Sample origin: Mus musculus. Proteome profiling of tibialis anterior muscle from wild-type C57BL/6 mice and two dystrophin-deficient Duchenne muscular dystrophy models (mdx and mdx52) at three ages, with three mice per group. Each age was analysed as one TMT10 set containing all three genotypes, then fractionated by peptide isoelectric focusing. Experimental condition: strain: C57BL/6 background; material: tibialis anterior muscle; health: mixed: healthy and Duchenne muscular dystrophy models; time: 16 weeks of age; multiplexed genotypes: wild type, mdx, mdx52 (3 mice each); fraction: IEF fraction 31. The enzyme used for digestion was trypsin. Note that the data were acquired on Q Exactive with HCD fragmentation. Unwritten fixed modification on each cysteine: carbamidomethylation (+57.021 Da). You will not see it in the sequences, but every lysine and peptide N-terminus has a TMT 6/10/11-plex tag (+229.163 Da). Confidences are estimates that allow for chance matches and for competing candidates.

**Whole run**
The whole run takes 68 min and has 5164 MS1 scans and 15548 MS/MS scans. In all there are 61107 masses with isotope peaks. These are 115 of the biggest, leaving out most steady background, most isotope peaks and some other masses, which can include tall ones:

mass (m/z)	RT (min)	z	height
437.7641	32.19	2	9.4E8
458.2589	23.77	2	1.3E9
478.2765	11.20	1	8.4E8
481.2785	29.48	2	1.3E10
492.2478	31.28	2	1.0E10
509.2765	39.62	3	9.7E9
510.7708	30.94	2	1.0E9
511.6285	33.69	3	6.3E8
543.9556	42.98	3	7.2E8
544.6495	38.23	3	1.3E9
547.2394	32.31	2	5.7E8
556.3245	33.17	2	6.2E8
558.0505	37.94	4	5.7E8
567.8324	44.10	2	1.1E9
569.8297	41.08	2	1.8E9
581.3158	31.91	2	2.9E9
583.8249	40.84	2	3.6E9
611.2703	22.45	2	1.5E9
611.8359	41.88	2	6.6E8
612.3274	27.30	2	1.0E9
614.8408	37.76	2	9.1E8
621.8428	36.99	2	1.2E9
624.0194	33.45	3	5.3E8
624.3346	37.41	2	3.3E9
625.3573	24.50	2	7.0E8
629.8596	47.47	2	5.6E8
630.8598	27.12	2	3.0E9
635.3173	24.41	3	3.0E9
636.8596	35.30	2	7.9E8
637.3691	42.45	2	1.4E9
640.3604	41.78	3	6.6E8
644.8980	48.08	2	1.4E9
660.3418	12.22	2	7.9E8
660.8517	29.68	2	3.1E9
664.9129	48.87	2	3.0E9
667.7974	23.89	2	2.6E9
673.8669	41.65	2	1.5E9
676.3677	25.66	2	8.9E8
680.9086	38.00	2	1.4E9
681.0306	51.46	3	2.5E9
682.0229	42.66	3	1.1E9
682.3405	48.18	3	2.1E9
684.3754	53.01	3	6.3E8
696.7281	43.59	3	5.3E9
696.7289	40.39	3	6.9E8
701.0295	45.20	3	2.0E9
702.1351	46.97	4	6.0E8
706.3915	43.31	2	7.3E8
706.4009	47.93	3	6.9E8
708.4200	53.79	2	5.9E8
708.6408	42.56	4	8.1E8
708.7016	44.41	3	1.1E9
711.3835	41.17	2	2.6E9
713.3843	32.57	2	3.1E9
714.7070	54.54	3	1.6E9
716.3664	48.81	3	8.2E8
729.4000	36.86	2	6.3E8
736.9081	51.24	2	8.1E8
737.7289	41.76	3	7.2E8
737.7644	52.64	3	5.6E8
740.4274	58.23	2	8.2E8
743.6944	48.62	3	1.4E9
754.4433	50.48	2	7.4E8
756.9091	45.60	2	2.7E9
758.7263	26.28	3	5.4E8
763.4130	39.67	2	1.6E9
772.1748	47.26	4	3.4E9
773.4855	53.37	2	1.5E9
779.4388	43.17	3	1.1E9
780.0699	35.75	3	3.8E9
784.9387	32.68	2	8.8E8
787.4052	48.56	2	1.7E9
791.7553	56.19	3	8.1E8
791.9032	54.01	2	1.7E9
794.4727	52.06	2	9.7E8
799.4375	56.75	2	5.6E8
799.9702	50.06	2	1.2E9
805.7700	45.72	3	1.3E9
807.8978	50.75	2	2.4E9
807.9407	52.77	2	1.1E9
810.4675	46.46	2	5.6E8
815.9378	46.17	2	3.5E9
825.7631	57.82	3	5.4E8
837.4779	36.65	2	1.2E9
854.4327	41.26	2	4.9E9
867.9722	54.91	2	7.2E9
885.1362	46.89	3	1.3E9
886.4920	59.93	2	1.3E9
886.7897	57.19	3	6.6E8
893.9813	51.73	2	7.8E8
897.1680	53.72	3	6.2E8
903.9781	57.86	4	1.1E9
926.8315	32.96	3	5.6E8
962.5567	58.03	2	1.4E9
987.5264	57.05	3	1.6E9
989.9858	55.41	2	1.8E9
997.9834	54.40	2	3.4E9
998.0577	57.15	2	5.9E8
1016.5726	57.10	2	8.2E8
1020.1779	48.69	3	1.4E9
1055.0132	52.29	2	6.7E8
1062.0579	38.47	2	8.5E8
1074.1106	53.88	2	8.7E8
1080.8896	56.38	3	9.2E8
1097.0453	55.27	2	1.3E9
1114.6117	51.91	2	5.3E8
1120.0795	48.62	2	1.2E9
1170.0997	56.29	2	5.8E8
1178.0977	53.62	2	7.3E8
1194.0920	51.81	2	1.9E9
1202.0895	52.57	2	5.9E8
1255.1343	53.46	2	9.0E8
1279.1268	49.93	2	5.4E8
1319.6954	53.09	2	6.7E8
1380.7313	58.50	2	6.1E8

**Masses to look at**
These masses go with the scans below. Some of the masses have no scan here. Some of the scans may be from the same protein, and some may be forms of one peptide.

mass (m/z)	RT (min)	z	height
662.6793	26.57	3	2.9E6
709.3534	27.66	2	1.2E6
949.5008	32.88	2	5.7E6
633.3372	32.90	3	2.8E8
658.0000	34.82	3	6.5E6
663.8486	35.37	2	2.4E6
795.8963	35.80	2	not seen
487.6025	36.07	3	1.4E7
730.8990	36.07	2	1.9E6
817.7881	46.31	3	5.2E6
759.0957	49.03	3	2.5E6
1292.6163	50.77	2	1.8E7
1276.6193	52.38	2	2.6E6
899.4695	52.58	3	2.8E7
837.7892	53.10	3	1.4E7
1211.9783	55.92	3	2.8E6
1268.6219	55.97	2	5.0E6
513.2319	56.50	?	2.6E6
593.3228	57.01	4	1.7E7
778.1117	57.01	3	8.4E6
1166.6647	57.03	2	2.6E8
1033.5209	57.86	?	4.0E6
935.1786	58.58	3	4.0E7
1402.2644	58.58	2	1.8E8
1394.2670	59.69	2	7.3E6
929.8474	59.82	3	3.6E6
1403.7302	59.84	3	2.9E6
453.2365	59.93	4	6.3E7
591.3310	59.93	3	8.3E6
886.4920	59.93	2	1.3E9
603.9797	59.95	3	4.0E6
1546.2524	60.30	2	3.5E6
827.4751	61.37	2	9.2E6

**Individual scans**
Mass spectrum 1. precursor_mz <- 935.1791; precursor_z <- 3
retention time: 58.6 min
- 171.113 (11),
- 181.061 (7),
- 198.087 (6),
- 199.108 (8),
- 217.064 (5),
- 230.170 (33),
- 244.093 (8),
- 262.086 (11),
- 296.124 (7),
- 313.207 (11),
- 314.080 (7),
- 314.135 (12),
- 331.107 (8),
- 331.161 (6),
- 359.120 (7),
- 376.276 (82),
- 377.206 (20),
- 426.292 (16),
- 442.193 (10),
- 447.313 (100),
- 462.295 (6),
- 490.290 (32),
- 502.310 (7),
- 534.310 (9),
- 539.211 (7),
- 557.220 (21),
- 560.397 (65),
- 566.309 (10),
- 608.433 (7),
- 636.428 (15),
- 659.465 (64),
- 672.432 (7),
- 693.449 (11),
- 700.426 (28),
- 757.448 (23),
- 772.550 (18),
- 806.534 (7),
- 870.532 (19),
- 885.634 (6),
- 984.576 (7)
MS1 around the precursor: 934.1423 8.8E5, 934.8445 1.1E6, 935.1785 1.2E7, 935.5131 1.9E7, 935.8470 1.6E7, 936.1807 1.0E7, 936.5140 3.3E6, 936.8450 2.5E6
Matched peaks: 376.276 is y1 +K; 447.313 is y2 +A; 560.397 is y3 +L; 659.465 is y4 +V; 772.550 is y5 +I; 885.634 is y6 +L; 377.206 is b1 +M(ox); 490.290 is b2 +L; 700.426 is b4 +PI; 757.448 is b5 +G; 870.532 is b6 +L; 984.576 is b7 +N; 426.292 is b2-CH4SO; 636.428 is b4-CH4SO; 693.449 is b5-CH4SO; 806.534 is b6-CH4SO; 462.295 is a2; 672.432 is a4; 171.113 is int. IG; 199.108 is int. PT; 244.093 is int. DQ; 262.086 is int. NM(ox); 296.124 is int. PTD-H2O; 314.135 is int. PTD; 359.120 is int. DQD; 442.193 is int. PTDQ; 557.220 is int. PTDQD; 230.170 is whole tag
Best match: M(ox)LPIGLNM(ox)CAPTDQDLIVLAK
Confidence: 99%

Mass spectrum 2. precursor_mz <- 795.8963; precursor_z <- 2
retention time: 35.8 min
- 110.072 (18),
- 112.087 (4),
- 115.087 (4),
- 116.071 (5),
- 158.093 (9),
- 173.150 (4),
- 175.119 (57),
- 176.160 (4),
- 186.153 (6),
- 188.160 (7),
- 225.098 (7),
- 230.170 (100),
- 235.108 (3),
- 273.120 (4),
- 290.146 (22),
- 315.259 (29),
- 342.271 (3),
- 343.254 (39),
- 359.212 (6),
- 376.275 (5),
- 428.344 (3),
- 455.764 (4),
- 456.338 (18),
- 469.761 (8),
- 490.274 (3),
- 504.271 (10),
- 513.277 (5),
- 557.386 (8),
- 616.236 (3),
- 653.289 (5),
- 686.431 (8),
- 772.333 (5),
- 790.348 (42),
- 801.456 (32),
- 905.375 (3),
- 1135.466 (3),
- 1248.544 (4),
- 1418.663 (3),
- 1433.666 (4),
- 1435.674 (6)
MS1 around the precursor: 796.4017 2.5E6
Matched peaks: 175.119 is y1 +R; 290.146 is y2 +D; 653.289 is y5 +SFE; 790.348 is y6 +H; 905.375 is y7 +D; 1135.466 is y9 +TE; 1248.544 is y10 +L; 343.254 is b1 +I; 456.338 is b2 +L; 557.386 is b3 +T; 686.431 is b4 +E; 801.456 is b5 +D; 469.761 is b6^2 +H; 513.277 is b7^2 +S; 158.093 is y1-NH3; 273.120 is y2-NH3; 772.333 is y6-H2O; 504.271 is b7-H2O^2; 315.259 is a1; 428.344 is a2; 225.098 is int. HS; 235.108 is int. SF; 110.072 is immonium H; 112.087 is immonium R-NH3; 230.170 is whole tag
Best match: ILTEDHSFEDR
Confidence: 90%

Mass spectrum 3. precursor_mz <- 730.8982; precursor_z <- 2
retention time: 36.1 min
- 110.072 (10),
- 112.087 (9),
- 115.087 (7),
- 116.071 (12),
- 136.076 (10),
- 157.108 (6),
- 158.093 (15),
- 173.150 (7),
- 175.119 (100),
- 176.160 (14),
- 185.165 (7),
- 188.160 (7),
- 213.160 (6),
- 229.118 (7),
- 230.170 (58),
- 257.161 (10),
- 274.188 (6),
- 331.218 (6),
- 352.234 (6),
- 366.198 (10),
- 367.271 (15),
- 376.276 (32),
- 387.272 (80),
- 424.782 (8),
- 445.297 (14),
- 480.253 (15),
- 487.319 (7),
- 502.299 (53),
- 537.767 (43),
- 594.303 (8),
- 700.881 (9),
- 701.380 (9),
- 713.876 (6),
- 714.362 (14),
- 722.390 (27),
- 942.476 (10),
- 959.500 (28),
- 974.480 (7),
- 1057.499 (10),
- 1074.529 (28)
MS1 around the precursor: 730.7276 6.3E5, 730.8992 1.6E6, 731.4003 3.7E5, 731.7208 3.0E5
Matched peaks: 175.119 is y1 +R; 274.188 is y2 +V; 387.272 is y3 +L; 502.299 is y4 +D; 974.480 is y8; 331.218 is b1 +T; 487.319 is b2 +R; 959.500 is b6; 480.253 is b6^2; 1074.529 is b7 +D; 537.767 is b7^2; 594.303 is b8^2 +L; 157.108 is y1-H2O; 158.093 is y1-NH3; 257.161 is y2-NH3; 714.362 is b4-NH3; 942.476 is b6-NH3; 1057.499 is b7-NH3; 722.390 is p-NH3^2; 185.165 is int. LV-CO; 213.160 is int. LV; 229.118 is int. DL; 112.087 is immonium R-NH3; 230.170 is whole tag
Best match: TREDLDDLVR
Confidence: 99%

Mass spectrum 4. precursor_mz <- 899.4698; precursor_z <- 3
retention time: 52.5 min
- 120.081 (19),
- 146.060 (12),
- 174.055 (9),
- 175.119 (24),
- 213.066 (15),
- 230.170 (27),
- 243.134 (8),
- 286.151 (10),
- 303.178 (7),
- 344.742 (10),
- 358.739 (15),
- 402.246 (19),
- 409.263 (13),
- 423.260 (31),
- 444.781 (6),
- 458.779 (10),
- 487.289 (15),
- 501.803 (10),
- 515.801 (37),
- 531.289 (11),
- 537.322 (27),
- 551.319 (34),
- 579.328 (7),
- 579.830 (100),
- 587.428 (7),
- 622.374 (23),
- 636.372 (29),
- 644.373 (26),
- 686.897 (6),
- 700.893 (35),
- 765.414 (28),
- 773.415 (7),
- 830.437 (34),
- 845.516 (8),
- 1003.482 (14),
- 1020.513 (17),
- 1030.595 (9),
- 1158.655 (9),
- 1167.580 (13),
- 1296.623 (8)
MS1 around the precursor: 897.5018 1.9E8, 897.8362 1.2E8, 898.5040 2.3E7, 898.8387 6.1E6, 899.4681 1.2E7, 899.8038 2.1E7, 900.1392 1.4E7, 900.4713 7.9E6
Matched peaks: 175.119 is y1 +R; 303.178 is y2 +Q; 402.246 is y3 +V; 531.289 is y4 +E; 644.373 is y5 +L; 773.415 is y6 +E; 830.437 is y7 +G; 1020.513 is y8 +W(kyn); 1167.580 is y9 +F; 1296.623 is y10 +E; 587.428 is b1 +K; 358.739 is b2^2 +E; 845.516 is b3 +E; 423.260 is b3^2; 458.779 is b4^2 +A; 487.289 is b5^2 +G; 1030.595 is b6 +G; 515.801 is b6^2; 551.319 is b7^2 +A; 1158.655 is b8 +G; 579.830 is b8^2; 636.372 is b9^2 +L; 700.893 is b10^2 +E; 765.414 is b11^2 +E; 286.151 is y2-NH3; 1003.482 is y8-NH3; 243.134 is int. LE; 120.081 is immonium F; 230.170 is whole tag
Best match: KEEAGGAGLEEFW(kyn)GELEVQR
Confidence: 90%

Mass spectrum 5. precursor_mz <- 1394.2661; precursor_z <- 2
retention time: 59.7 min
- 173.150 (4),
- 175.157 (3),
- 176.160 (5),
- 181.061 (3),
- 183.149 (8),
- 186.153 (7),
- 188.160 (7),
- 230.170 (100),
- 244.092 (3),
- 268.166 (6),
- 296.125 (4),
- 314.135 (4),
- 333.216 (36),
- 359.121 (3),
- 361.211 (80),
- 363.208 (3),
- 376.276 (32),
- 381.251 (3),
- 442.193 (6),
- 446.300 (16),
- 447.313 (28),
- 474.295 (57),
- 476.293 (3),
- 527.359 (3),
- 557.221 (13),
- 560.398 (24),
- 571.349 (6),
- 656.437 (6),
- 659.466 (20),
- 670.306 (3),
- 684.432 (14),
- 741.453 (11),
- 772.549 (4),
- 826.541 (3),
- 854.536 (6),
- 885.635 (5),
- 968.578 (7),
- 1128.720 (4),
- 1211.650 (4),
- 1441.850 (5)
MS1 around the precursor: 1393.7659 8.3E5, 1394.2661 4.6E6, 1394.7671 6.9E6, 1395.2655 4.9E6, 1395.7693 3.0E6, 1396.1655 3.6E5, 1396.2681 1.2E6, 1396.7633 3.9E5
Compared with scan 1, this peptide measures about 16.00 Da lighter. The peaks in common include that scan's y1, y2, y3, y4, y5 and y6. Shifted by that mass: that scan's b1 to 361.211, b2 to 474.295, b4 to 684.432, b5 to 741.453, b6 to 854.536.
Matched peaks: 376.276 is y1 +K; 447.313 is y2 +A; 560.398 is y3 +L; 659.466 is y4 +V; 772.549 is y5 +I; 885.635 is y6 +L; 1128.720 is y8 +QD; 1441.850 is y11 +PTD; 361.211 is b1 +M; 474.295 is b2 +L; 571.349 is b3 +P; 684.432 is b4 +I; 741.453 is b5 +G; 854.536 is b6 +L; 968.578 is b7 +N; 1211.650 is b9-CH4SO; 333.216 is a1; 446.300 is a2; 656.437 is a4; 826.541 is a6; 244.092 is int. DQ; 268.166 is int. PIG; 296.125 is int. PTD-H2O; 314.135 is int. PTD; 359.121 is int. DQD; 381.251 is int. LPIG; 442.193 is int. PTDQ; 557.221 is int. PTDQD; 670.306 is int. PTDQDL; 230.170 is whole tag
Best match: MLPIGLNM(ox)CAPTDQDLIVLAK
Confidence: 99%

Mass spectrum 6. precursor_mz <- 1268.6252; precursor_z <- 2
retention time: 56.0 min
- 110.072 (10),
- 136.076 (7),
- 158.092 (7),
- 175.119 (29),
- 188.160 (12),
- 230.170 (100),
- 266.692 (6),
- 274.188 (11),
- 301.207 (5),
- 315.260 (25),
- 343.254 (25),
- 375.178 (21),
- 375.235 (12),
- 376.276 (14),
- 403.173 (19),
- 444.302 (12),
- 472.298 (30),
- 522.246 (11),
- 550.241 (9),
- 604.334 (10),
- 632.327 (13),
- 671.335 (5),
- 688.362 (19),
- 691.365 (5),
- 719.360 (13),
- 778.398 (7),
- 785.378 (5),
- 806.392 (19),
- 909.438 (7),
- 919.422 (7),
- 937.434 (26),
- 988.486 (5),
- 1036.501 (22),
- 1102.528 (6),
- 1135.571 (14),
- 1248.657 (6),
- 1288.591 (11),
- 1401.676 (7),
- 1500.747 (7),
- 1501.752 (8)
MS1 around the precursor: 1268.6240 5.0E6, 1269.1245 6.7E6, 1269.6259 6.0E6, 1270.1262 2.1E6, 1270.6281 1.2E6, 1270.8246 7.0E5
Matched peaks: 175.119 is y1 +R; 274.188 is y2 +V; 375.235 is y3 +T; 688.362 is y6 +PSE; 988.486 is y8 +WN; 1102.528 is y9 +N; 1288.591 is y11 +GE; 1401.676 is y12 +L; 1500.747 is y13 +V; 909.438 is y16^2 +SMV; 343.254 is b1 +L; 472.298 is b2 +E; 632.327 is b3 +C; 719.360 is b4 +S; 806.392 is b5 +S; 937.434 is b6 +M; 1036.501 is b7 +V; 1135.571 is b8 +V; 1248.657 is b9 +L; 158.092 is y1-NH3; 671.335 is y6-NH3; 785.378 is y7-NH3; 919.422 is b6-H2O; 315.260 is a1; 444.302 is a2; 604.334 is a3; 691.365 is a4; 778.398 is a5; 230.170 is whole tag; 1501.752 is y13 iso1
Best match: LECSSMVVLGENWNPSETVR
Confidence: 99%

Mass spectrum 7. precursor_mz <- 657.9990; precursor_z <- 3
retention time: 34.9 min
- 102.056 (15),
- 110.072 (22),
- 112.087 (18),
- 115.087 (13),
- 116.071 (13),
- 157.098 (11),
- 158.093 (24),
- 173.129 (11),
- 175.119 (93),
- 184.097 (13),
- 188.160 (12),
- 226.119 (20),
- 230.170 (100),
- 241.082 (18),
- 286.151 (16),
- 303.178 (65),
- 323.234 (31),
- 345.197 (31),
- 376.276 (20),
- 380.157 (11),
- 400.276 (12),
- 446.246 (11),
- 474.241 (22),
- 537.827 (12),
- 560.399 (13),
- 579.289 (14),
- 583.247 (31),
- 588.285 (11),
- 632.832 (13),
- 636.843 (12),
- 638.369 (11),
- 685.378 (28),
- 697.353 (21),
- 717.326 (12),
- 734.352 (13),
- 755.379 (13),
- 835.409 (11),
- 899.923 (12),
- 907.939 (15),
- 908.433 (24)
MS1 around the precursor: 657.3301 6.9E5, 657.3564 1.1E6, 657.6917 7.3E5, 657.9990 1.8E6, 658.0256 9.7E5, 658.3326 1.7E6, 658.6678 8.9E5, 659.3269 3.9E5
Matched peaks: 175.119 is y1 +R; 303.178 is y2 +Q; 579.289 is y4 +FE; 345.197 is b1 +D; 474.241 is b2 +E; 588.285 is b3 +N; 717.326 is b4 +E; 632.832 is b6^2 +W(kyn)K; 697.353 is b7^2 +E; 835.409 is b9^2 +FE; 158.093 is y1-NH3; 286.151 is y2-NH3; 446.246 is a2; 102.056 is immonium E; 112.087 is immonium R-NH3; 230.170 is whole tag
Best match: DENEW(kyn)KEFEQR
Confidence: 90%

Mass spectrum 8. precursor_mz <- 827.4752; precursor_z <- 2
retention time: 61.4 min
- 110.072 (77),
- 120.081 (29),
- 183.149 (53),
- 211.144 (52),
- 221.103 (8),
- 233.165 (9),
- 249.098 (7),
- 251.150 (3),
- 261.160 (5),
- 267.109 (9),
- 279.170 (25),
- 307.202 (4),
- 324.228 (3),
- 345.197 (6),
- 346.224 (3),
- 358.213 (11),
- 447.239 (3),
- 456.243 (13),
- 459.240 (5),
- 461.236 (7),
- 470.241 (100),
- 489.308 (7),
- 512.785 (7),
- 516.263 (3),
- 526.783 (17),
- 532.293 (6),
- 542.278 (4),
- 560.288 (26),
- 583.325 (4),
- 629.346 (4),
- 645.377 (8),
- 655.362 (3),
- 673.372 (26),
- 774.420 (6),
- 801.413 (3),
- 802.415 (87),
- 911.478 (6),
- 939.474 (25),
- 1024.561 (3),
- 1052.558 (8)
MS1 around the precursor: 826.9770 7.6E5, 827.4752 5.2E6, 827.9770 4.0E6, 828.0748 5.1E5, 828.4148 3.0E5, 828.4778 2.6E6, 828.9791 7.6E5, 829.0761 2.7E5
Matched peaks: 279.170 is y2 +FL; 489.308 is y4 +PL; 345.197 is b1 +D; 459.240 is b2 +N; 560.288 is b3 +T; 673.372 is b4 +I; 802.415 is b5 +E; 939.474 is b6 +H; 470.241 is b6^2; 1052.558 is b7 +L; 526.783 is b7^2; 583.325 is b8^2 +L; 261.160 is y2-H2O; 542.278 is b3-H2O; 655.362 is b4-H2O; 461.236 is b6-H2O^2; 532.293 is a3; 645.377 is a4; 774.420 is a5; 911.478 is a6; 1024.561 is a7; 183.149 is int. LP-CO; 211.144 is int. LP; 249.098 is int. EH-H2O; 251.150 is int. HL; 267.109 is int. EH; 324.228 is int. LLP; 358.213 is int. PLF; 110.072 is immonium H; 120.081 is immonium F
Best match: DNTIEHLLPLFL
Confidence: 99%

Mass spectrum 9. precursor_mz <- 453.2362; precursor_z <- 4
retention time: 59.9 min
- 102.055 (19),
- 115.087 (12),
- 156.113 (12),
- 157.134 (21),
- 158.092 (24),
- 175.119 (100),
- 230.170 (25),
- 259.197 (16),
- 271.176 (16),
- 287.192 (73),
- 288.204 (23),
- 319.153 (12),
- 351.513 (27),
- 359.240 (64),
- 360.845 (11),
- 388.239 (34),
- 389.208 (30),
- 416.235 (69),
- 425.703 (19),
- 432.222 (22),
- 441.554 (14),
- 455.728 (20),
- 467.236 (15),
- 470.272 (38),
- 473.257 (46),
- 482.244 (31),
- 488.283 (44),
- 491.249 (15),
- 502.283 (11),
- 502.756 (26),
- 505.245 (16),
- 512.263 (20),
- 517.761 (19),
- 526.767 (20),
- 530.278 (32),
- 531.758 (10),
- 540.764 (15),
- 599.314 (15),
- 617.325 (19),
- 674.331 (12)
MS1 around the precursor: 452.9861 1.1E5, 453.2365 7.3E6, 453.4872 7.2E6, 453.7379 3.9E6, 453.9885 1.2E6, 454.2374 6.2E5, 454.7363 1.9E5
Matched peaks: 175.119 is y1 +R; 288.204 is y2 +I; 359.240 is y3 +A; 488.283 is y4 +E; 512.263 is y9^2; 287.192 is b1 +G; 416.235 is b2 +E; 473.257 is b3 +G; 530.278 is b4 +G; 674.331 is b6 +SG; 158.092 is y1-NH3; 271.176 is y2-NH3; 470.272 is y4-H2O; 259.197 is a1; 388.239 is a2; 502.283 is a4; 102.055 is immonium E; 230.170 is whole tag
Best match: GEGGSGLLAAIEEAIR with a calcium ion in place of two protons (+37.947 Da) (unlocalised)
Confidence: 90%

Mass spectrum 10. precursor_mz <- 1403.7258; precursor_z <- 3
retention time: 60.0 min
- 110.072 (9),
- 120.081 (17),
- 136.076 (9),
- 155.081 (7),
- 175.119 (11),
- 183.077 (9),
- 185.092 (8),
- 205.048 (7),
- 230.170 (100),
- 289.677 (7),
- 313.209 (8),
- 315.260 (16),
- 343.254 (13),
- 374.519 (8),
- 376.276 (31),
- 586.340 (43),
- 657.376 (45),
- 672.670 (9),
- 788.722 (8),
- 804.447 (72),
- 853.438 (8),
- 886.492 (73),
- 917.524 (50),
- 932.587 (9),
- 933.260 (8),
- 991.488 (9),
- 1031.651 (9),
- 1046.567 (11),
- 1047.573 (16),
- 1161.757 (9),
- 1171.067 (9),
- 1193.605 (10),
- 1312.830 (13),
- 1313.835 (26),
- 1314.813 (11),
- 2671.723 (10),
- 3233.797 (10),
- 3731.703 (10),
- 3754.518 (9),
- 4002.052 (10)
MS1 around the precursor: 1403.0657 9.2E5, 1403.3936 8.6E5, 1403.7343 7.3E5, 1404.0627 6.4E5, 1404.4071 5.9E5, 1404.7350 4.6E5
Matched peaks: 175.119 is y1 +R; 932.587 is y6; 1031.651 is y7 +V; 1312.830 is y10 +PAL; 343.254 is b1 +I; 586.340 is b3 +NE; 657.376 is b4 +A; 804.447 is b5 +F; 917.524 is b6 +I; 1046.567 is b7 +E; 1193.605 is b8 +M(ox); 315.260 is a1; 120.081 is immonium F; 136.076 is immonium Y; 230.170 is whole tag; 1047.573 is b7 iso1; 1313.835 is y10 iso1
Best match: INEAFIEM(ox)ATTEDAQ(deam)AAVDYYTTTPALVFGKPVR with an M+1 precursor
Confidence: 50%
Not ruled out: INEAFIEM(ox)ATTEDAQAAVDYYTTTPALVFGKPVR with an M+2 precursor - 40%
The 1 Da shift has two readings: isotope or deamidation.

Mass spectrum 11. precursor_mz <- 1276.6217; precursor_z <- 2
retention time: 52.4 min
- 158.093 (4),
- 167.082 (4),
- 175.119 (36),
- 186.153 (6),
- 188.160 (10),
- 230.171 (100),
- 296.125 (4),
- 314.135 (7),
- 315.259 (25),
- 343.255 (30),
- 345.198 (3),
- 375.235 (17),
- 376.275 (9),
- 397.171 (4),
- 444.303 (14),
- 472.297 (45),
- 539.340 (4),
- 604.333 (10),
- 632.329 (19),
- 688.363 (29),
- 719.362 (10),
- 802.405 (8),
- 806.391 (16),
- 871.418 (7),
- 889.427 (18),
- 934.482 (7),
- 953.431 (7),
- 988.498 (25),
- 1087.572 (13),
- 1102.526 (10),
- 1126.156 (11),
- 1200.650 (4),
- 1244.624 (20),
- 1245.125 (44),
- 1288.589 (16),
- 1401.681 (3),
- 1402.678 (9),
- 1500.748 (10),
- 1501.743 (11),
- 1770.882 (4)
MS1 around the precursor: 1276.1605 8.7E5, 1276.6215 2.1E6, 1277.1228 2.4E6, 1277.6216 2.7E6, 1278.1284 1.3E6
Relative to scan 6, the neutral mass is about 15.99 Da heavier. Shared peaks include scan 6's b5, y1, y3, y6, y9, y11, y12 and y13. Moved by the same mass: scan 6's b6 to 953.431.
Matched peaks: 175.119 is y1 +R; 375.235 is y3 +TV; 688.363 is y6 +PSE; 802.405 is y7 +N; 1102.526 is y9 +NW; 1288.589 is y11 +GE; 1401.681 is y12 +L; 1500.748 is y13 +V; 343.255 is b1 +L; 472.297 is b2 +E; 632.329 is b3 +C; 719.362 is b4 +S; 806.391 is b5 +S; 953.431 is b6 +M(ox); 158.093 is y1-NH3; 889.427 is b6-CH4SO; 988.498 is b7-CH4SO; 1087.572 is b8-CH4SO; 1200.650 is b9-CH4SO; 315.259 is a1; 444.303 is a2; 604.333 is a3; 1244.624 is p-CH4SO^2; 296.125 is int. PSE-H2O; 314.135 is int. PSE; 230.171 is whole tag; 1245.125 is p-CH4SO^2 iso1; 1501.743 is y13 iso1
Best match: LECSSM(ox)VVLGENWNPSETVR
Confidence: 99%

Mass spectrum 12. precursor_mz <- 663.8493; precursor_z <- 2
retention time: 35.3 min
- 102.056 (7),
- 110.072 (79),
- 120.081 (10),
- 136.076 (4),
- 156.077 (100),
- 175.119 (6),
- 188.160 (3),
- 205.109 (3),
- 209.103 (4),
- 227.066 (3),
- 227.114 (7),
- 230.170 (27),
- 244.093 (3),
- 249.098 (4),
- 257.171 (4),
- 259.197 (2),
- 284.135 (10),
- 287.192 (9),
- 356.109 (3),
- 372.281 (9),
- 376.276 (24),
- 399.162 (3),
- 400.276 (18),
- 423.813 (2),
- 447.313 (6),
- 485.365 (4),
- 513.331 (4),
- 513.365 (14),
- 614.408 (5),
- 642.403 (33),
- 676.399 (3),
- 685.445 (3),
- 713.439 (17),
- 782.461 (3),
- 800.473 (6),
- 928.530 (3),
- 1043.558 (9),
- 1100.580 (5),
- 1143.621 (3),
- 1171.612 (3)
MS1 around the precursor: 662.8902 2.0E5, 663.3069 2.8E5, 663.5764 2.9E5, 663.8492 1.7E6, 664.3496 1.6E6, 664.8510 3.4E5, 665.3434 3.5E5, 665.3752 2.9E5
Matched peaks: 156.077 is y1 +H; 227.114 is y2 +A; 284.135 is y3 +G; 399.162 is y4 +D; 287.192 is b1 +G; 400.276 is b2 +L; 513.365 is b3 +L; 642.403 is b4 +E; 713.439 is b5 +A; 800.473 is b6 +S; 928.530 is b7 +Q; 1043.558 is b8 +D; 1100.580 is b9 +G; 1171.612 is b10 +A; 209.103 is y2-H2O; 782.461 is b6-H2O; 259.197 is a1; 372.281 is a2; 485.365 is a3; 614.408 is a4; 685.445 is a5; 1143.621 is a10; 244.093 is int. QD; 102.056 is immonium E; 110.072 is immonium H; 230.170 is whole tag
Best match: GLLEASQDGAH
Confidence: 99%

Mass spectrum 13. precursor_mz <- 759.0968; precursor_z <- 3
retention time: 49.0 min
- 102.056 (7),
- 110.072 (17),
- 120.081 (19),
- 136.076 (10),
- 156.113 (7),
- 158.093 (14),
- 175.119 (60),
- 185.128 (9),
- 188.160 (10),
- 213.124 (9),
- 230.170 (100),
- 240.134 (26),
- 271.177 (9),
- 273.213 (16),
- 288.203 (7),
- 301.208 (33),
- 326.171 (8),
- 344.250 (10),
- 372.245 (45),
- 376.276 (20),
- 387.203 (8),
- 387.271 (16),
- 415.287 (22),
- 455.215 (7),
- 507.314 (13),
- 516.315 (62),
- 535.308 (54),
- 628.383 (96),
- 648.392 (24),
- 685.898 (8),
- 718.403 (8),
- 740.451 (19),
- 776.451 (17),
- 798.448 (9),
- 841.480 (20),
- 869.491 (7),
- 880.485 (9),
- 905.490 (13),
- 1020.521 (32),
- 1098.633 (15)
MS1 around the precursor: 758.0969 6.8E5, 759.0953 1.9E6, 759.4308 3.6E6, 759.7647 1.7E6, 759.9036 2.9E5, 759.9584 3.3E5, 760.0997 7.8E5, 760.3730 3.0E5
Matched peaks: 175.119 is y1 +R; 288.203 is y2 +L; 387.271 is y3 +V; 516.315 is y4 +E; 841.480 is y7 +PLD; 628.383 is y9^2 +GK; 685.898 is y10^2 +N(deam); 301.208 is b1 +A; 372.245 is b2 +A; 535.308 is b3 +Y; 648.392 is b4 +L; 776.451 is b5 +Q; 905.490 is b6 +E; 1020.521 is b7 +N(deam); 880.485 is b12^2; 158.093 is y1-NH3; 271.177 is y2-NH3; 273.213 is a1; 344.250 is a2; 507.314 is a3; 326.171 is int. PLD; 415.287 is int. GK; 455.215 is int. PLDE; 102.056 is immonium E; 136.076 is immonium Y; 230.170 is whole tag
Best match: AAYLQEN(deam)GKPLDEVLR
Confidence: 99%

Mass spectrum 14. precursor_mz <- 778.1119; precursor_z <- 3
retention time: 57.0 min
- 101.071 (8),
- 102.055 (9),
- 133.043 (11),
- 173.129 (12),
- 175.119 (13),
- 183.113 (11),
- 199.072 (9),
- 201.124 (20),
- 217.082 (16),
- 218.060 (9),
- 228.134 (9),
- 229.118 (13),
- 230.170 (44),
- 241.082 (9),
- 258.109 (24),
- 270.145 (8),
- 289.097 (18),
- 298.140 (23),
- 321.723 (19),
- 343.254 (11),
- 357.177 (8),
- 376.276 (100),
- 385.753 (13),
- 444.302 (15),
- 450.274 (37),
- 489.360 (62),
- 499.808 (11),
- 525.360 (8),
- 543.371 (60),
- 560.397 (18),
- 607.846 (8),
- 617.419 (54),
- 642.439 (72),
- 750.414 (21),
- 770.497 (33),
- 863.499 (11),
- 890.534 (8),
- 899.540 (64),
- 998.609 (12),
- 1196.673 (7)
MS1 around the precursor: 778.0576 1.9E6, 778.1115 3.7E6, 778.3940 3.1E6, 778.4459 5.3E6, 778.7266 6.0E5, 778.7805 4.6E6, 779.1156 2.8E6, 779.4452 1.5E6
Matched peaks: 376.276 is y1 +K; 489.360 is y2 +L; 560.397 is y3 +A; 617.419 is y4 +G; 890.534 is y6 +IC; 343.254 is b1 +I; 444.302 is b2 +T; 543.371 is b3 +V; 642.439 is b4 +V; 770.497 is b5 +Q; 899.540 is b6 +E; 998.609 is b7 +V; 525.360 is b3-H2O; 1196.673 is b9-H2O; 173.129 is int. TV-CO; 183.113 is int. TV-H2O; 199.072 is int. DT-H2O; 201.124 is int. TV; 217.082 is int. DT; 218.060 is int. CG; 228.134 is int. VQ; 229.118 is int. EV; 258.109 is int. QE; 289.097 is int. CGA; 357.177 is int. VQE; 101.071 is immonium Q; 102.055 is immonium E; 133.043 is immonium C(cam); 230.170 is whole tag
Best match: ITVVQEVDTVEICGALK
Confidence: 99%

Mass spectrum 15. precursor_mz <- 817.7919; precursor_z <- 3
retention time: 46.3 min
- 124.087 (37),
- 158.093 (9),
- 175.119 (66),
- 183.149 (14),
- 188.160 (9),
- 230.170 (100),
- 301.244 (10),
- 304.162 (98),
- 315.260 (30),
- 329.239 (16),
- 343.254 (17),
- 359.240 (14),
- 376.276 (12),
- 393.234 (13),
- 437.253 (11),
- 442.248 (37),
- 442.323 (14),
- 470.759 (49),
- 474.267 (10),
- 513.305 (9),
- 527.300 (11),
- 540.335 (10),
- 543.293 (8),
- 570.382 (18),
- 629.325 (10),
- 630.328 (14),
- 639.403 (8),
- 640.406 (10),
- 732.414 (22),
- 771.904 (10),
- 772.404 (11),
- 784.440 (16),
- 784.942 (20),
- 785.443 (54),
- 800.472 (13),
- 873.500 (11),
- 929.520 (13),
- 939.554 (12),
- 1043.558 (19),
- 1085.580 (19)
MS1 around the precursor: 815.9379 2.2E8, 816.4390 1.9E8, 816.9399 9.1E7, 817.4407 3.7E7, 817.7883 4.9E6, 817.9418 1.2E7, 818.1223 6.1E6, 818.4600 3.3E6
Matched peaks: 175.119 is y1 +R; 873.500 is y5; 437.253 is y5^2; 1085.580 is y7 +PD; 543.293 is y7^2; 329.239 is b1 +V; 442.323 is b2 +L; 570.382 is b3 +Q; 800.472 is b5 +TE; 929.520 is b6 +E; 1043.558 is b7 +N; 158.093 is y1-NH3; 301.244 is a1; 230.170 is whole tag
Best match: VLQTEENPLLPDEKPDR
Confidence: 99%

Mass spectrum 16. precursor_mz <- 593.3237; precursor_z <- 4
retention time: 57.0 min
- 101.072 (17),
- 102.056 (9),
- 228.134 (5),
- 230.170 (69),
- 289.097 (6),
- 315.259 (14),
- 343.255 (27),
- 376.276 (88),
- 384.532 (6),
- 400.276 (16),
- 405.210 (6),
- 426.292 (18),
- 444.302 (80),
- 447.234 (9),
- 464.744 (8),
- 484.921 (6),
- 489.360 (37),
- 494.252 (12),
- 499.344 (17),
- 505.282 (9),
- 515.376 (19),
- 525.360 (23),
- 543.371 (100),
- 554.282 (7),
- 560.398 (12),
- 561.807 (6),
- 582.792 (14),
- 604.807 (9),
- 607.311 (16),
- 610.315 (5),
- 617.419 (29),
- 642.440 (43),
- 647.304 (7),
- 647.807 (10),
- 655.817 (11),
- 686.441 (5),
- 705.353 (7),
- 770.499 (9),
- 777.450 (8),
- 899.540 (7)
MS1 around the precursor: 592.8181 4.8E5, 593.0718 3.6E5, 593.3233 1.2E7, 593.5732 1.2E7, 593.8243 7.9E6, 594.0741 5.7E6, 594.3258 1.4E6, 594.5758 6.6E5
Relative to scan 14, the neutral mass is about 37.95 Da heavier. The peaks in common include scan 14's b3, b4, b5, b6, y1, y2, y3 and y4.
Matched peaks: 376.276 is y1 +K; 489.360 is y2 +L; 560.398 is y3 +A; 617.419 is y4 +G; 777.450 is y5 +C; 343.255 is b1 +I; 444.302 is b2 +T; 543.371 is b3 +V; 642.440 is b4 +V; 770.499 is b5 +Q; 899.540 is b6 +E; 426.292 is b2-H2O; 525.360 is b3-H2O; 315.259 is a1; 515.376 is a3; 228.134 is int. VQ; 289.097 is int. CGA; 101.072 is immonium Q; 102.056 is immonium E; 230.170 is whole tag
Best match: ITVVQEVDTVEICGALK with a calcium ion in place of two protons (+37.947 Da); the site is not settled
Confidence: 90%

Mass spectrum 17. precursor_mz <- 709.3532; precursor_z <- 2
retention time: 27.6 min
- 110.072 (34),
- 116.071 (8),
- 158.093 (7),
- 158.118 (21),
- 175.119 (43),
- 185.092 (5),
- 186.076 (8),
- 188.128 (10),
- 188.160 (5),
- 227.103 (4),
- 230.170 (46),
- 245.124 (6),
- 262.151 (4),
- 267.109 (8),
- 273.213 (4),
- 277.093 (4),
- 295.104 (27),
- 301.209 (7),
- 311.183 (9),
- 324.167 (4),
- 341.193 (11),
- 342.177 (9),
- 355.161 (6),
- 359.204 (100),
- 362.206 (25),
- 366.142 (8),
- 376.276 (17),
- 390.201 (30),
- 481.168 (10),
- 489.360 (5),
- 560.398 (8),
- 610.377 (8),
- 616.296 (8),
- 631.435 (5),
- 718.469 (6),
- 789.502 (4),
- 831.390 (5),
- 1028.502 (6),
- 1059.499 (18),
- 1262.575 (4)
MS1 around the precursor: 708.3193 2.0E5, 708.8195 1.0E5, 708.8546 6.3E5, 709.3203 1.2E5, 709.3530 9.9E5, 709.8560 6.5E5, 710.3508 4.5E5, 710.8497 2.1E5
Matched peaks: 175.119 is y1 +R; 262.151 is y2 +S; 359.204 is y3 +P; 1028.502 is y9; 390.201 is b1 +C; 616.296 is b3 +PE; 831.390 is b5 +QS; 1059.499 is b7 +LD; 158.093 is y1-NH3; 245.124 is y2-NH3; 341.193 is y3-H2O; 342.177 is y3-NH3; 362.206 is a1; 185.092 is int. PS; 227.103 is int. PE; 355.161 is int. PEQ; 230.170 is whole tag
Best match: CPEQSLDPSR
Confidence: 99%

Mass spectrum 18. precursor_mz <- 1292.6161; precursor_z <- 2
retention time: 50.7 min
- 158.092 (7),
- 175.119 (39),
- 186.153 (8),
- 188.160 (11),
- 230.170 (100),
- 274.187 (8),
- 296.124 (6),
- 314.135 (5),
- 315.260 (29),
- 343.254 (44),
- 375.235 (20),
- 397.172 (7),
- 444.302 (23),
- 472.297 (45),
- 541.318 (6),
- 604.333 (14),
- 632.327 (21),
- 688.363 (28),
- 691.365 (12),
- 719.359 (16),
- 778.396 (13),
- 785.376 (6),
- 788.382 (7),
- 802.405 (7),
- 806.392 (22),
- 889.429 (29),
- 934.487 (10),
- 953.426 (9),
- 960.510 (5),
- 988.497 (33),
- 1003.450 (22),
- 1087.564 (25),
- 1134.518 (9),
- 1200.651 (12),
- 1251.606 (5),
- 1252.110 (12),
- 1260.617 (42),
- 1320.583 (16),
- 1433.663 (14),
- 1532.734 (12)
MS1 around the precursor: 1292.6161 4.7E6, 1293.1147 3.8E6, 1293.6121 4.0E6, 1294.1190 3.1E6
Against scan 11, the neutral mass is about 31.99 Da heavier. The peaks in common include scan 11's b3, b4, b5, b6, y1, y3, y6 and y7. Shifted by that mass: that scan's y9 to 1134.518, y11 to 1320.583, y12 to 1433.663, y13 to 1532.734.
Matched peaks: 175.119 is y1 +R; 274.187 is y2 +V; 375.235 is y3 +T; 688.363 is y6 +PSE; 802.405 is y7 +N; 1134.518 is y9 +NW(diox); 1320.583 is y11 +GE; 1433.663 is y12 +L; 1532.734 is y13 +V; 343.254 is b1 +L; 472.297 is b2 +E; 632.327 is b3 +C; 719.359 is b4 +S; 806.392 is b5 +S; 953.426 is b6 +M(ox); 158.092 is y1-NH3; 785.376 is y7-NH3; 1003.450 is y8-NH3; 788.382 is b5-H2O; 889.429 is b6-CH4SO; 988.497 is b7-CH4SO; 1087.564 is b8-CH4SO; 1200.651 is b9-CH4SO; 315.260 is a1; 444.302 is a2; 604.333 is a3; 691.365 is a4; 778.396 is a5; 1260.617 is p-CH4SO^2; 296.124 is int. PSE-H2O; 314.135 is int. PSE; 230.170 is whole tag
Best match: LECSSM(ox)VVLGENW(diox)NPSETVR
Confidence: 85%

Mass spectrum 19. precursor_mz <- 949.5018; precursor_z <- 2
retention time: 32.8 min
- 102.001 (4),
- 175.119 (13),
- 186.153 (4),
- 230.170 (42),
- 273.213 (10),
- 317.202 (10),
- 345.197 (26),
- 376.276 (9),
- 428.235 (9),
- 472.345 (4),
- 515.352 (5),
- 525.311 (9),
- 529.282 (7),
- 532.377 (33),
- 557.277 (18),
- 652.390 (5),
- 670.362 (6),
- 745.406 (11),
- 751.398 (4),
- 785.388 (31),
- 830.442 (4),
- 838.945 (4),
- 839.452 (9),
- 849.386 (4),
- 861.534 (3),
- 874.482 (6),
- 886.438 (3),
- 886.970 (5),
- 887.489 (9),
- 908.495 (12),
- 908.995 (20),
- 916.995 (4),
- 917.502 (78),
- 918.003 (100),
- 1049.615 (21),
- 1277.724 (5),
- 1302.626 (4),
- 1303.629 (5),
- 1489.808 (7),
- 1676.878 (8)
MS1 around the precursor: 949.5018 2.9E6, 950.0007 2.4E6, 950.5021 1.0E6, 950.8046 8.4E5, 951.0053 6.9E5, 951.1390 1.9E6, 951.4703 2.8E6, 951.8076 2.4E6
Matched peaks: 175.119 is y1 +R; 532.377 is y2 +K; 861.534 is y5 +SIE; 1049.615 is y7 +TS; 525.311 is y7^2; 1277.724 is y9 +LD; 345.197 is b1 +D; 849.386 is b5; 515.352 is y2-NH3; 1489.808 is y11-CH4SO; 428.235 is b2-CH4SO; 557.277 is b3-CH4SO; 670.362 is b4-CH4SO; 785.388 is b5-CH4SO; 886.438 is b6-CH4SO; 1302.626 is b10-CH4SO; 317.202 is a1; 917.502 is p-CH4SO^2; 230.170 is whole tag; 918.003 is p-CH4SO^2 iso1; 1303.629 is b10-CH4SO iso1
Best match: DM(ox)ELDTSSIEKR
Confidence: 99%

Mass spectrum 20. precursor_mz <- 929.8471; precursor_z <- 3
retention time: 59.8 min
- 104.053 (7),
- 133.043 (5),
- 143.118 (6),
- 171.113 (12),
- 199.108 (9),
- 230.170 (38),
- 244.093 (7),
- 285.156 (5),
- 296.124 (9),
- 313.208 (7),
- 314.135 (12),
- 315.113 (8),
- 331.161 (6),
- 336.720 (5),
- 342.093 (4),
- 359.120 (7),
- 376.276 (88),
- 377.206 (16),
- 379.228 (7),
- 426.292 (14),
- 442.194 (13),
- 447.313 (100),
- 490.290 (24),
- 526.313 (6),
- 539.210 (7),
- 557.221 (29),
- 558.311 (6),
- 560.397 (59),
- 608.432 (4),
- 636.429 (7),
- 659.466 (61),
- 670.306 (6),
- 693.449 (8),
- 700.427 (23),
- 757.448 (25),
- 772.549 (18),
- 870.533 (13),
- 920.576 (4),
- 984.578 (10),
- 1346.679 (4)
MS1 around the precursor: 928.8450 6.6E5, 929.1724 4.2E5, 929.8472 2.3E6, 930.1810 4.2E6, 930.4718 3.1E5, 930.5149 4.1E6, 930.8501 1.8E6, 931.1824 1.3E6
Same neutral mass as scan 5, in a different charge state and at about the same time. A modification may sit on another residue here, which would move the fragments between the two sites. Shared peaks include scan 5's y1, y2, y3, y4 and y5.
Matched peaks: 376.276 is y1 +K; 447.313 is y2 +A; 560.397 is y3 +L; 659.466 is y4 +V; 772.549 is y5 +I; 377.206 is b1 +M(ox); 490.290 is b2 +L; 700.427 is b4 +PI; 757.448 is b5 +G; 870.533 is b6 +L; 984.578 is b7 +N; 1346.679 is b10 +MCA; 426.292 is b2-CH4SO; 636.429 is b4-CH4SO; 693.449 is b5-CH4SO; 920.576 is b7-CH4SO; 143.118 is int. IG-CO; 171.113 is int. IG; 199.108 is int. PT; 244.093 is int. DQ; 285.156 is int. GLN; 296.124 is int. PTD-H2O; 314.135 is int. PTD; 359.120 is int. DQD; 442.194 is int. PTDQ; 557.221 is int. PTDQD; 670.306 is int. PTDQDL; 104.053 is immonium M; 133.043 is immonium C(cam); 230.170 is whole tag
Best match: M(ox)LPIGLNMCAPTDQDLIVLAK
Confidence: 99%

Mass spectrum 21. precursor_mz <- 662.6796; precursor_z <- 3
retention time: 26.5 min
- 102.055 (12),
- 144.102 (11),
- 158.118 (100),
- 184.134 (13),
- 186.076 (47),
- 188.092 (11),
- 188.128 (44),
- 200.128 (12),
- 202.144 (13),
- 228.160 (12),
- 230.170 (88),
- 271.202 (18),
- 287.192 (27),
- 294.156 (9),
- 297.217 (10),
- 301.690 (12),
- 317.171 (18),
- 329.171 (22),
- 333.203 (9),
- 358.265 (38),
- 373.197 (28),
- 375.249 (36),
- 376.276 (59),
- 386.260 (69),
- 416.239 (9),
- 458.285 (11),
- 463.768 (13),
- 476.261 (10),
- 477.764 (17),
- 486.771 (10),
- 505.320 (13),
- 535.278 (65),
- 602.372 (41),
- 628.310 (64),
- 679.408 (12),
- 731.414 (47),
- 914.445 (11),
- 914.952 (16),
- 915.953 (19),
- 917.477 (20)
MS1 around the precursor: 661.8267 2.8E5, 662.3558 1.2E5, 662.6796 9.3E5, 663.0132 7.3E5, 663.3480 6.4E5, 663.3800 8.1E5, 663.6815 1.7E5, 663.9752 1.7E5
Matched peaks: -
Best match: no peptide assigned

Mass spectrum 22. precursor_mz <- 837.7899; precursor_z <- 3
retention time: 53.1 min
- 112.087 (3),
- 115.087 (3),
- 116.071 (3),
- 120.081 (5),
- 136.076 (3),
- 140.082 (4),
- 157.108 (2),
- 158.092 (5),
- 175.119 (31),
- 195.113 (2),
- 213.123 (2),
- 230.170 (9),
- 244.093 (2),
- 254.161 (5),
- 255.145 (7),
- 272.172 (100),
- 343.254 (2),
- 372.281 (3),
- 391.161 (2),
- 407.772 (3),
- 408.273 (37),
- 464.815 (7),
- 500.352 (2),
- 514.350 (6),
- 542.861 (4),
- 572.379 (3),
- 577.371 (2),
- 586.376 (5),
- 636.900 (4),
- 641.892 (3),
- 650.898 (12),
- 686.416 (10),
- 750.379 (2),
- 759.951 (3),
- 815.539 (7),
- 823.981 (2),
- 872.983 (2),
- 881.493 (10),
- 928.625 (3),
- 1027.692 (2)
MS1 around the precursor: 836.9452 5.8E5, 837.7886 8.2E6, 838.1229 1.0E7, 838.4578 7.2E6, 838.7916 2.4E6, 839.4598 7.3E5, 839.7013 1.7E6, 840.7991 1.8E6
Matched peaks: 175.119 is y1 +R; 272.172 is y2 +P; 750.379 is y6; 343.254 is b1 +L; 815.539 is b3 +KD; 408.273 is b3^2; 928.625 is b4 +I; 464.815 is b4^2; 1027.692 is b5 +V; 514.350 is b5^2; 542.861 is b6^2 +G; 586.376 is b7^2 +S; 650.898 is b8^2 +E; 686.416 is b9^2 +A; 759.951 is b10^2 +F; 823.981 is b11^2 +Q; 881.493 is b12^2 +D; 157.108 is y1-H2O; 158.092 is y1-NH3; 254.161 is y2-H2O; 255.145 is y2-NH3; 577.371 is b7-H2O^2; 641.892 is b8-H2O^2; 872.983 is b12-NH3^2; 244.093 is int. QD; 391.161 is int. FQD; 112.087 is immonium R-NH3; 120.081 is immonium F; 136.076 is immonium Y; 230.170 is whole tag
Best match: LKDIVGSEAFQDYVTDPR
Confidence: 99%

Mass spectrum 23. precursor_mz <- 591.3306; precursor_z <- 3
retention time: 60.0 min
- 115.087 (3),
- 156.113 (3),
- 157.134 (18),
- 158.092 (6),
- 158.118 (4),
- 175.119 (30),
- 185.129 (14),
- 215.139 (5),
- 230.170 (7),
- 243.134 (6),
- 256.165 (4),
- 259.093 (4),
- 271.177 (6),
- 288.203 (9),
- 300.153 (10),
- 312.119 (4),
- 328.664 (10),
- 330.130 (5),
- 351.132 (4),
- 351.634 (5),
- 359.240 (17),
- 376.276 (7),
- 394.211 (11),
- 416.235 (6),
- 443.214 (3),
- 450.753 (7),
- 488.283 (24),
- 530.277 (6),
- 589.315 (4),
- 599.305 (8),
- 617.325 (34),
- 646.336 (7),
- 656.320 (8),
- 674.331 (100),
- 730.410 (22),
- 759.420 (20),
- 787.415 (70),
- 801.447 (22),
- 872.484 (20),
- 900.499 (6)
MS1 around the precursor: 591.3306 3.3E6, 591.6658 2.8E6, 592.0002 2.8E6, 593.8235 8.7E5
Relative to scan 9, this peptide measures about 37.95 Da lighter. Recurring here: scan 9's b2, b4, b6, y1, y2, y3 and y4.
Matched peaks: 175.119 is y1 +R; 288.203 is y2 +I; 359.240 is y3 +A; 488.283 is y4 +E; 617.325 is y5 +E; 730.410 is y6 +I; 801.447 is y7 +A; 872.484 is y8 +A; 416.235 is b2 +GE; 530.277 is b4 +GG; 674.331 is b6 +SG; 787.415 is b7 +L; 900.499 is b8 +L; 158.092 is y1-NH3; 271.177 is y2-NH3; 599.305 is b5-H2O; 656.320 is b6-H2O; 646.336 is a6; 759.420 is a7; 157.134 is int. LA-CO; 185.129 is int. LA; 215.139 is int. IE-CO; 243.134 is int. IE; 256.165 is int. LAA; 259.093 is int. EE; 312.119 is int. EEA-H2O; 330.130 is int. EEA; 443.214 is int. AIEE; 230.170 is whole tag
Best match: GEGGSGLLAAIEEAIR
Confidence: 99%

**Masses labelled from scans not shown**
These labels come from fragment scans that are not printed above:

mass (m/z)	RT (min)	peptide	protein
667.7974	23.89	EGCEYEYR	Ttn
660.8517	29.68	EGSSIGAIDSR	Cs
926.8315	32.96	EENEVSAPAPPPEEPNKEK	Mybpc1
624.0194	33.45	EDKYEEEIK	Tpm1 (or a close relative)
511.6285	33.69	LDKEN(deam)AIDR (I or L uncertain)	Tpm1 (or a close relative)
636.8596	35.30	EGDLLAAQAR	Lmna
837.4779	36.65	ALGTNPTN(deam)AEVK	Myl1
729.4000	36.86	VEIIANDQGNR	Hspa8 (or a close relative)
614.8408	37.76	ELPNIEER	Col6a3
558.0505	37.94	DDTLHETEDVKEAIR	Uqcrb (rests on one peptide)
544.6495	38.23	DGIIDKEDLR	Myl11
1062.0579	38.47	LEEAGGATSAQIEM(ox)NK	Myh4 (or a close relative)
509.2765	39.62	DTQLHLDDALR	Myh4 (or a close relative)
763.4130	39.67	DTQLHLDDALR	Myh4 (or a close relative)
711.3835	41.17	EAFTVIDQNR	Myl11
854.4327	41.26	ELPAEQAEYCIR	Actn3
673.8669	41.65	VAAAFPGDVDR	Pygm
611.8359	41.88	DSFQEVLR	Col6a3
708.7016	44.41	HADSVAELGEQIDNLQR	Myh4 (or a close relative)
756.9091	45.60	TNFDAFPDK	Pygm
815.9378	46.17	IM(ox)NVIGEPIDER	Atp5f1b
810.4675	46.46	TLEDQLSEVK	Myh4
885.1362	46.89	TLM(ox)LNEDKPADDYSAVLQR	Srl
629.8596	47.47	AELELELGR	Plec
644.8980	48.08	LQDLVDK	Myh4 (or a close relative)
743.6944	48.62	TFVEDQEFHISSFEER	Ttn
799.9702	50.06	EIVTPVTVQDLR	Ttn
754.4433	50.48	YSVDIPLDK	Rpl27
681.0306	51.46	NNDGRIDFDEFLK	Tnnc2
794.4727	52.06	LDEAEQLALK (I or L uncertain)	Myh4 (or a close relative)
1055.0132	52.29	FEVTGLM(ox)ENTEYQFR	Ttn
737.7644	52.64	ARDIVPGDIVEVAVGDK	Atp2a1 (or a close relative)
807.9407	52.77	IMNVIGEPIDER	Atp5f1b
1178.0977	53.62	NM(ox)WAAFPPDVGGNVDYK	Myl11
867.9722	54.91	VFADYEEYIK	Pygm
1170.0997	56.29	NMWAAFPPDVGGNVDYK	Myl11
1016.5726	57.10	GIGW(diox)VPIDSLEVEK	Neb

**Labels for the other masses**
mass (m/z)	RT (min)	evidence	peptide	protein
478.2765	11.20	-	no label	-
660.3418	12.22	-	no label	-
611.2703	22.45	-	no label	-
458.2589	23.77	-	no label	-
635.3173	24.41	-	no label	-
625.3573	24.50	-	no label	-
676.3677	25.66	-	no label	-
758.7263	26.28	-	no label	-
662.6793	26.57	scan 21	no label	-
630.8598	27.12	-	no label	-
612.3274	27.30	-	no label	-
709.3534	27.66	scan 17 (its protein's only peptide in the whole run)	CPEQSLDPSR	Smox (rests on one peptide)
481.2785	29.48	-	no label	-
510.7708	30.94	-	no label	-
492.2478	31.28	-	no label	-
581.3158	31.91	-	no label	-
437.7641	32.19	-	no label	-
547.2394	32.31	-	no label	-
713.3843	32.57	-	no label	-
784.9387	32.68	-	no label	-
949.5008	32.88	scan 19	DM(ox)ELDTSSIEKR	Ryr1
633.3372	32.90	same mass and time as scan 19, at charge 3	DM(ox)ELDTSSIEKR	Ryr1
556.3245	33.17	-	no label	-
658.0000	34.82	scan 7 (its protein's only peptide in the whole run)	DENEW(kyn)KEFEQR	Cdv3 (rests on one peptide)
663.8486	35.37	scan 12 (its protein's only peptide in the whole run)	GLLEASQDGAH	Hhatl (rests on one peptide)
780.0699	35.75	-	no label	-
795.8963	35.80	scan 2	ILTEDHSFEDR	Ryr1
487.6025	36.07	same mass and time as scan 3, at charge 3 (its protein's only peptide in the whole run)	TREDLDDLVR	Dcxr (rests on one peptide)
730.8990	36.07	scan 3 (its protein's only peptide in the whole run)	TREDLDDLVR	Dcxr (rests on one peptide)
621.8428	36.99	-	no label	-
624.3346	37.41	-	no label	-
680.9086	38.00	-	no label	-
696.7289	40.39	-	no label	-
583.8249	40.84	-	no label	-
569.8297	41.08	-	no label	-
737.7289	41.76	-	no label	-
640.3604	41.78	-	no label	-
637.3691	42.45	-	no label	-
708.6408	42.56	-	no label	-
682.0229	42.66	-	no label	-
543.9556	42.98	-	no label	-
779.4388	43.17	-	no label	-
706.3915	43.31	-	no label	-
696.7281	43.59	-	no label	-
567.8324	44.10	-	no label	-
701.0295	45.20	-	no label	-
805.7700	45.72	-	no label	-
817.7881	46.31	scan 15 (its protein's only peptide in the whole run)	VLQTEENPLLPDEKPDR	Art3 (rests on one peptide)
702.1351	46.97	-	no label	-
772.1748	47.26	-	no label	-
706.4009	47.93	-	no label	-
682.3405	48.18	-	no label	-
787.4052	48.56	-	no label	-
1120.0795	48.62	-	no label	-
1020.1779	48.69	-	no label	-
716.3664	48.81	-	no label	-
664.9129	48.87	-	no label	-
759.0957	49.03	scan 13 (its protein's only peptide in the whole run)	AAYLQEN(deam)GKPLDEVLR	Anxa1 (rests on one peptide)
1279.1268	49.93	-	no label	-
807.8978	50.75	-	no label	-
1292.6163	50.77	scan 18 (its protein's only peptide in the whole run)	LECSSM(ox)VVLGENW(diox)NPSETVR	Smyd2 (rests on one peptide)
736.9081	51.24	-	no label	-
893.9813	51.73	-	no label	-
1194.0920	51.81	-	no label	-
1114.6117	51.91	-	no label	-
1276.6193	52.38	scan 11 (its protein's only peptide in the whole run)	LECSSM(ox)VVLGENWNPSETVR	Smyd2 (rests on one peptide)
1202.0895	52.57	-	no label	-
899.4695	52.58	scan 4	KEEAGGAGLEEFW(kyn)GELEVQR	Ryr1
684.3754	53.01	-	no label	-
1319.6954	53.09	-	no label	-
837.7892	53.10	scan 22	LKDIVGSEAFQDYVTDPR	Ryr1
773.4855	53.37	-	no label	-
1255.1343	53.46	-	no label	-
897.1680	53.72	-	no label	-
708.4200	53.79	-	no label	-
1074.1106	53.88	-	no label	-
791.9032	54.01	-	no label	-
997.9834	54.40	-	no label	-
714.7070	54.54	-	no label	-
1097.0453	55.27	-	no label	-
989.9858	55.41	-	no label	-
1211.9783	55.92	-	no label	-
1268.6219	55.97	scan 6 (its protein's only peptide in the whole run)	LECSSMVVLGENWNPSETVR	Smyd2 (rests on one peptide)
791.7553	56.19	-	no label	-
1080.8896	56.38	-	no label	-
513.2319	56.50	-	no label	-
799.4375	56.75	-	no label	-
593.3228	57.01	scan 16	ITVVQEVDTVEICGALK + a calcium ion in place of two protons (+37.947 Da) (site open)	Gpd1
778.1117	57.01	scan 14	ITVVQEVDTVEICGALK	Gpd1
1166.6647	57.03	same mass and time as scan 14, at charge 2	ITVVQEVDTVEICGALK	Gpd1
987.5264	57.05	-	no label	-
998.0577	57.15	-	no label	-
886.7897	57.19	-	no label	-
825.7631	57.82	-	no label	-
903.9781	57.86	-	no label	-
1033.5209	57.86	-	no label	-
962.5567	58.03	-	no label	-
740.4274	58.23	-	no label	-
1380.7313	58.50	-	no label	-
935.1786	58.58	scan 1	M(ox)LPIGLNM(ox)CAPTDQDLIVLAK	Ryr1
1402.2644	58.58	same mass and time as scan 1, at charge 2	M(ox)LPIGLNM(ox)CAPTDQDLIVLAK	Ryr1
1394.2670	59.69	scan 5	MLPIGLNM(ox)CAPTDQDLIVLAK	Ryr1
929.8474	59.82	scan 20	M(ox)LPIGLNMCAPTDQDLIVLAK	Ryr1
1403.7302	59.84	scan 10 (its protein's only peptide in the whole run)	INEAFIEM(ox)ATTEDAQ(deam)AAVDYYTTTPALVFGKPVR with an M+1 precursor (uncertain)	Matr3 (rests on one peptide)
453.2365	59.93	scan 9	GEGGSGLLAAIEEAIR, carrying a calcium ion in place of two protons (+37.947 Da) at an undetermined site	Ryr1
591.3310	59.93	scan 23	GEGGSGLLAAIEEAIR	Ryr1
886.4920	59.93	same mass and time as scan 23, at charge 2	GEGGSGLLAAIEEAIR	Ryr1
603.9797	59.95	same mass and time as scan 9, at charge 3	GEGGSGLLAAIEEAIR with a calcium ion in place of two protons (+37.947 Da); the site is not settled	Ryr1
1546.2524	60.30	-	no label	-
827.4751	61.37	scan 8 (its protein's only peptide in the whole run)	DNTIEHLLPLFL	Ppp2r1a (rests on one peptide)

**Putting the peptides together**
- Scans 1, 2, 4, 5, 9, 19, 20, 22 and 23: 6 peptides of Ryanodine receptor 1 (Ryr1, E9PZQ0). These scans cover residues 2371-2386, 2944-2955, 3518-3538, 3663-3673, 4071-4088 and 4527-4546 of its 5035 residues.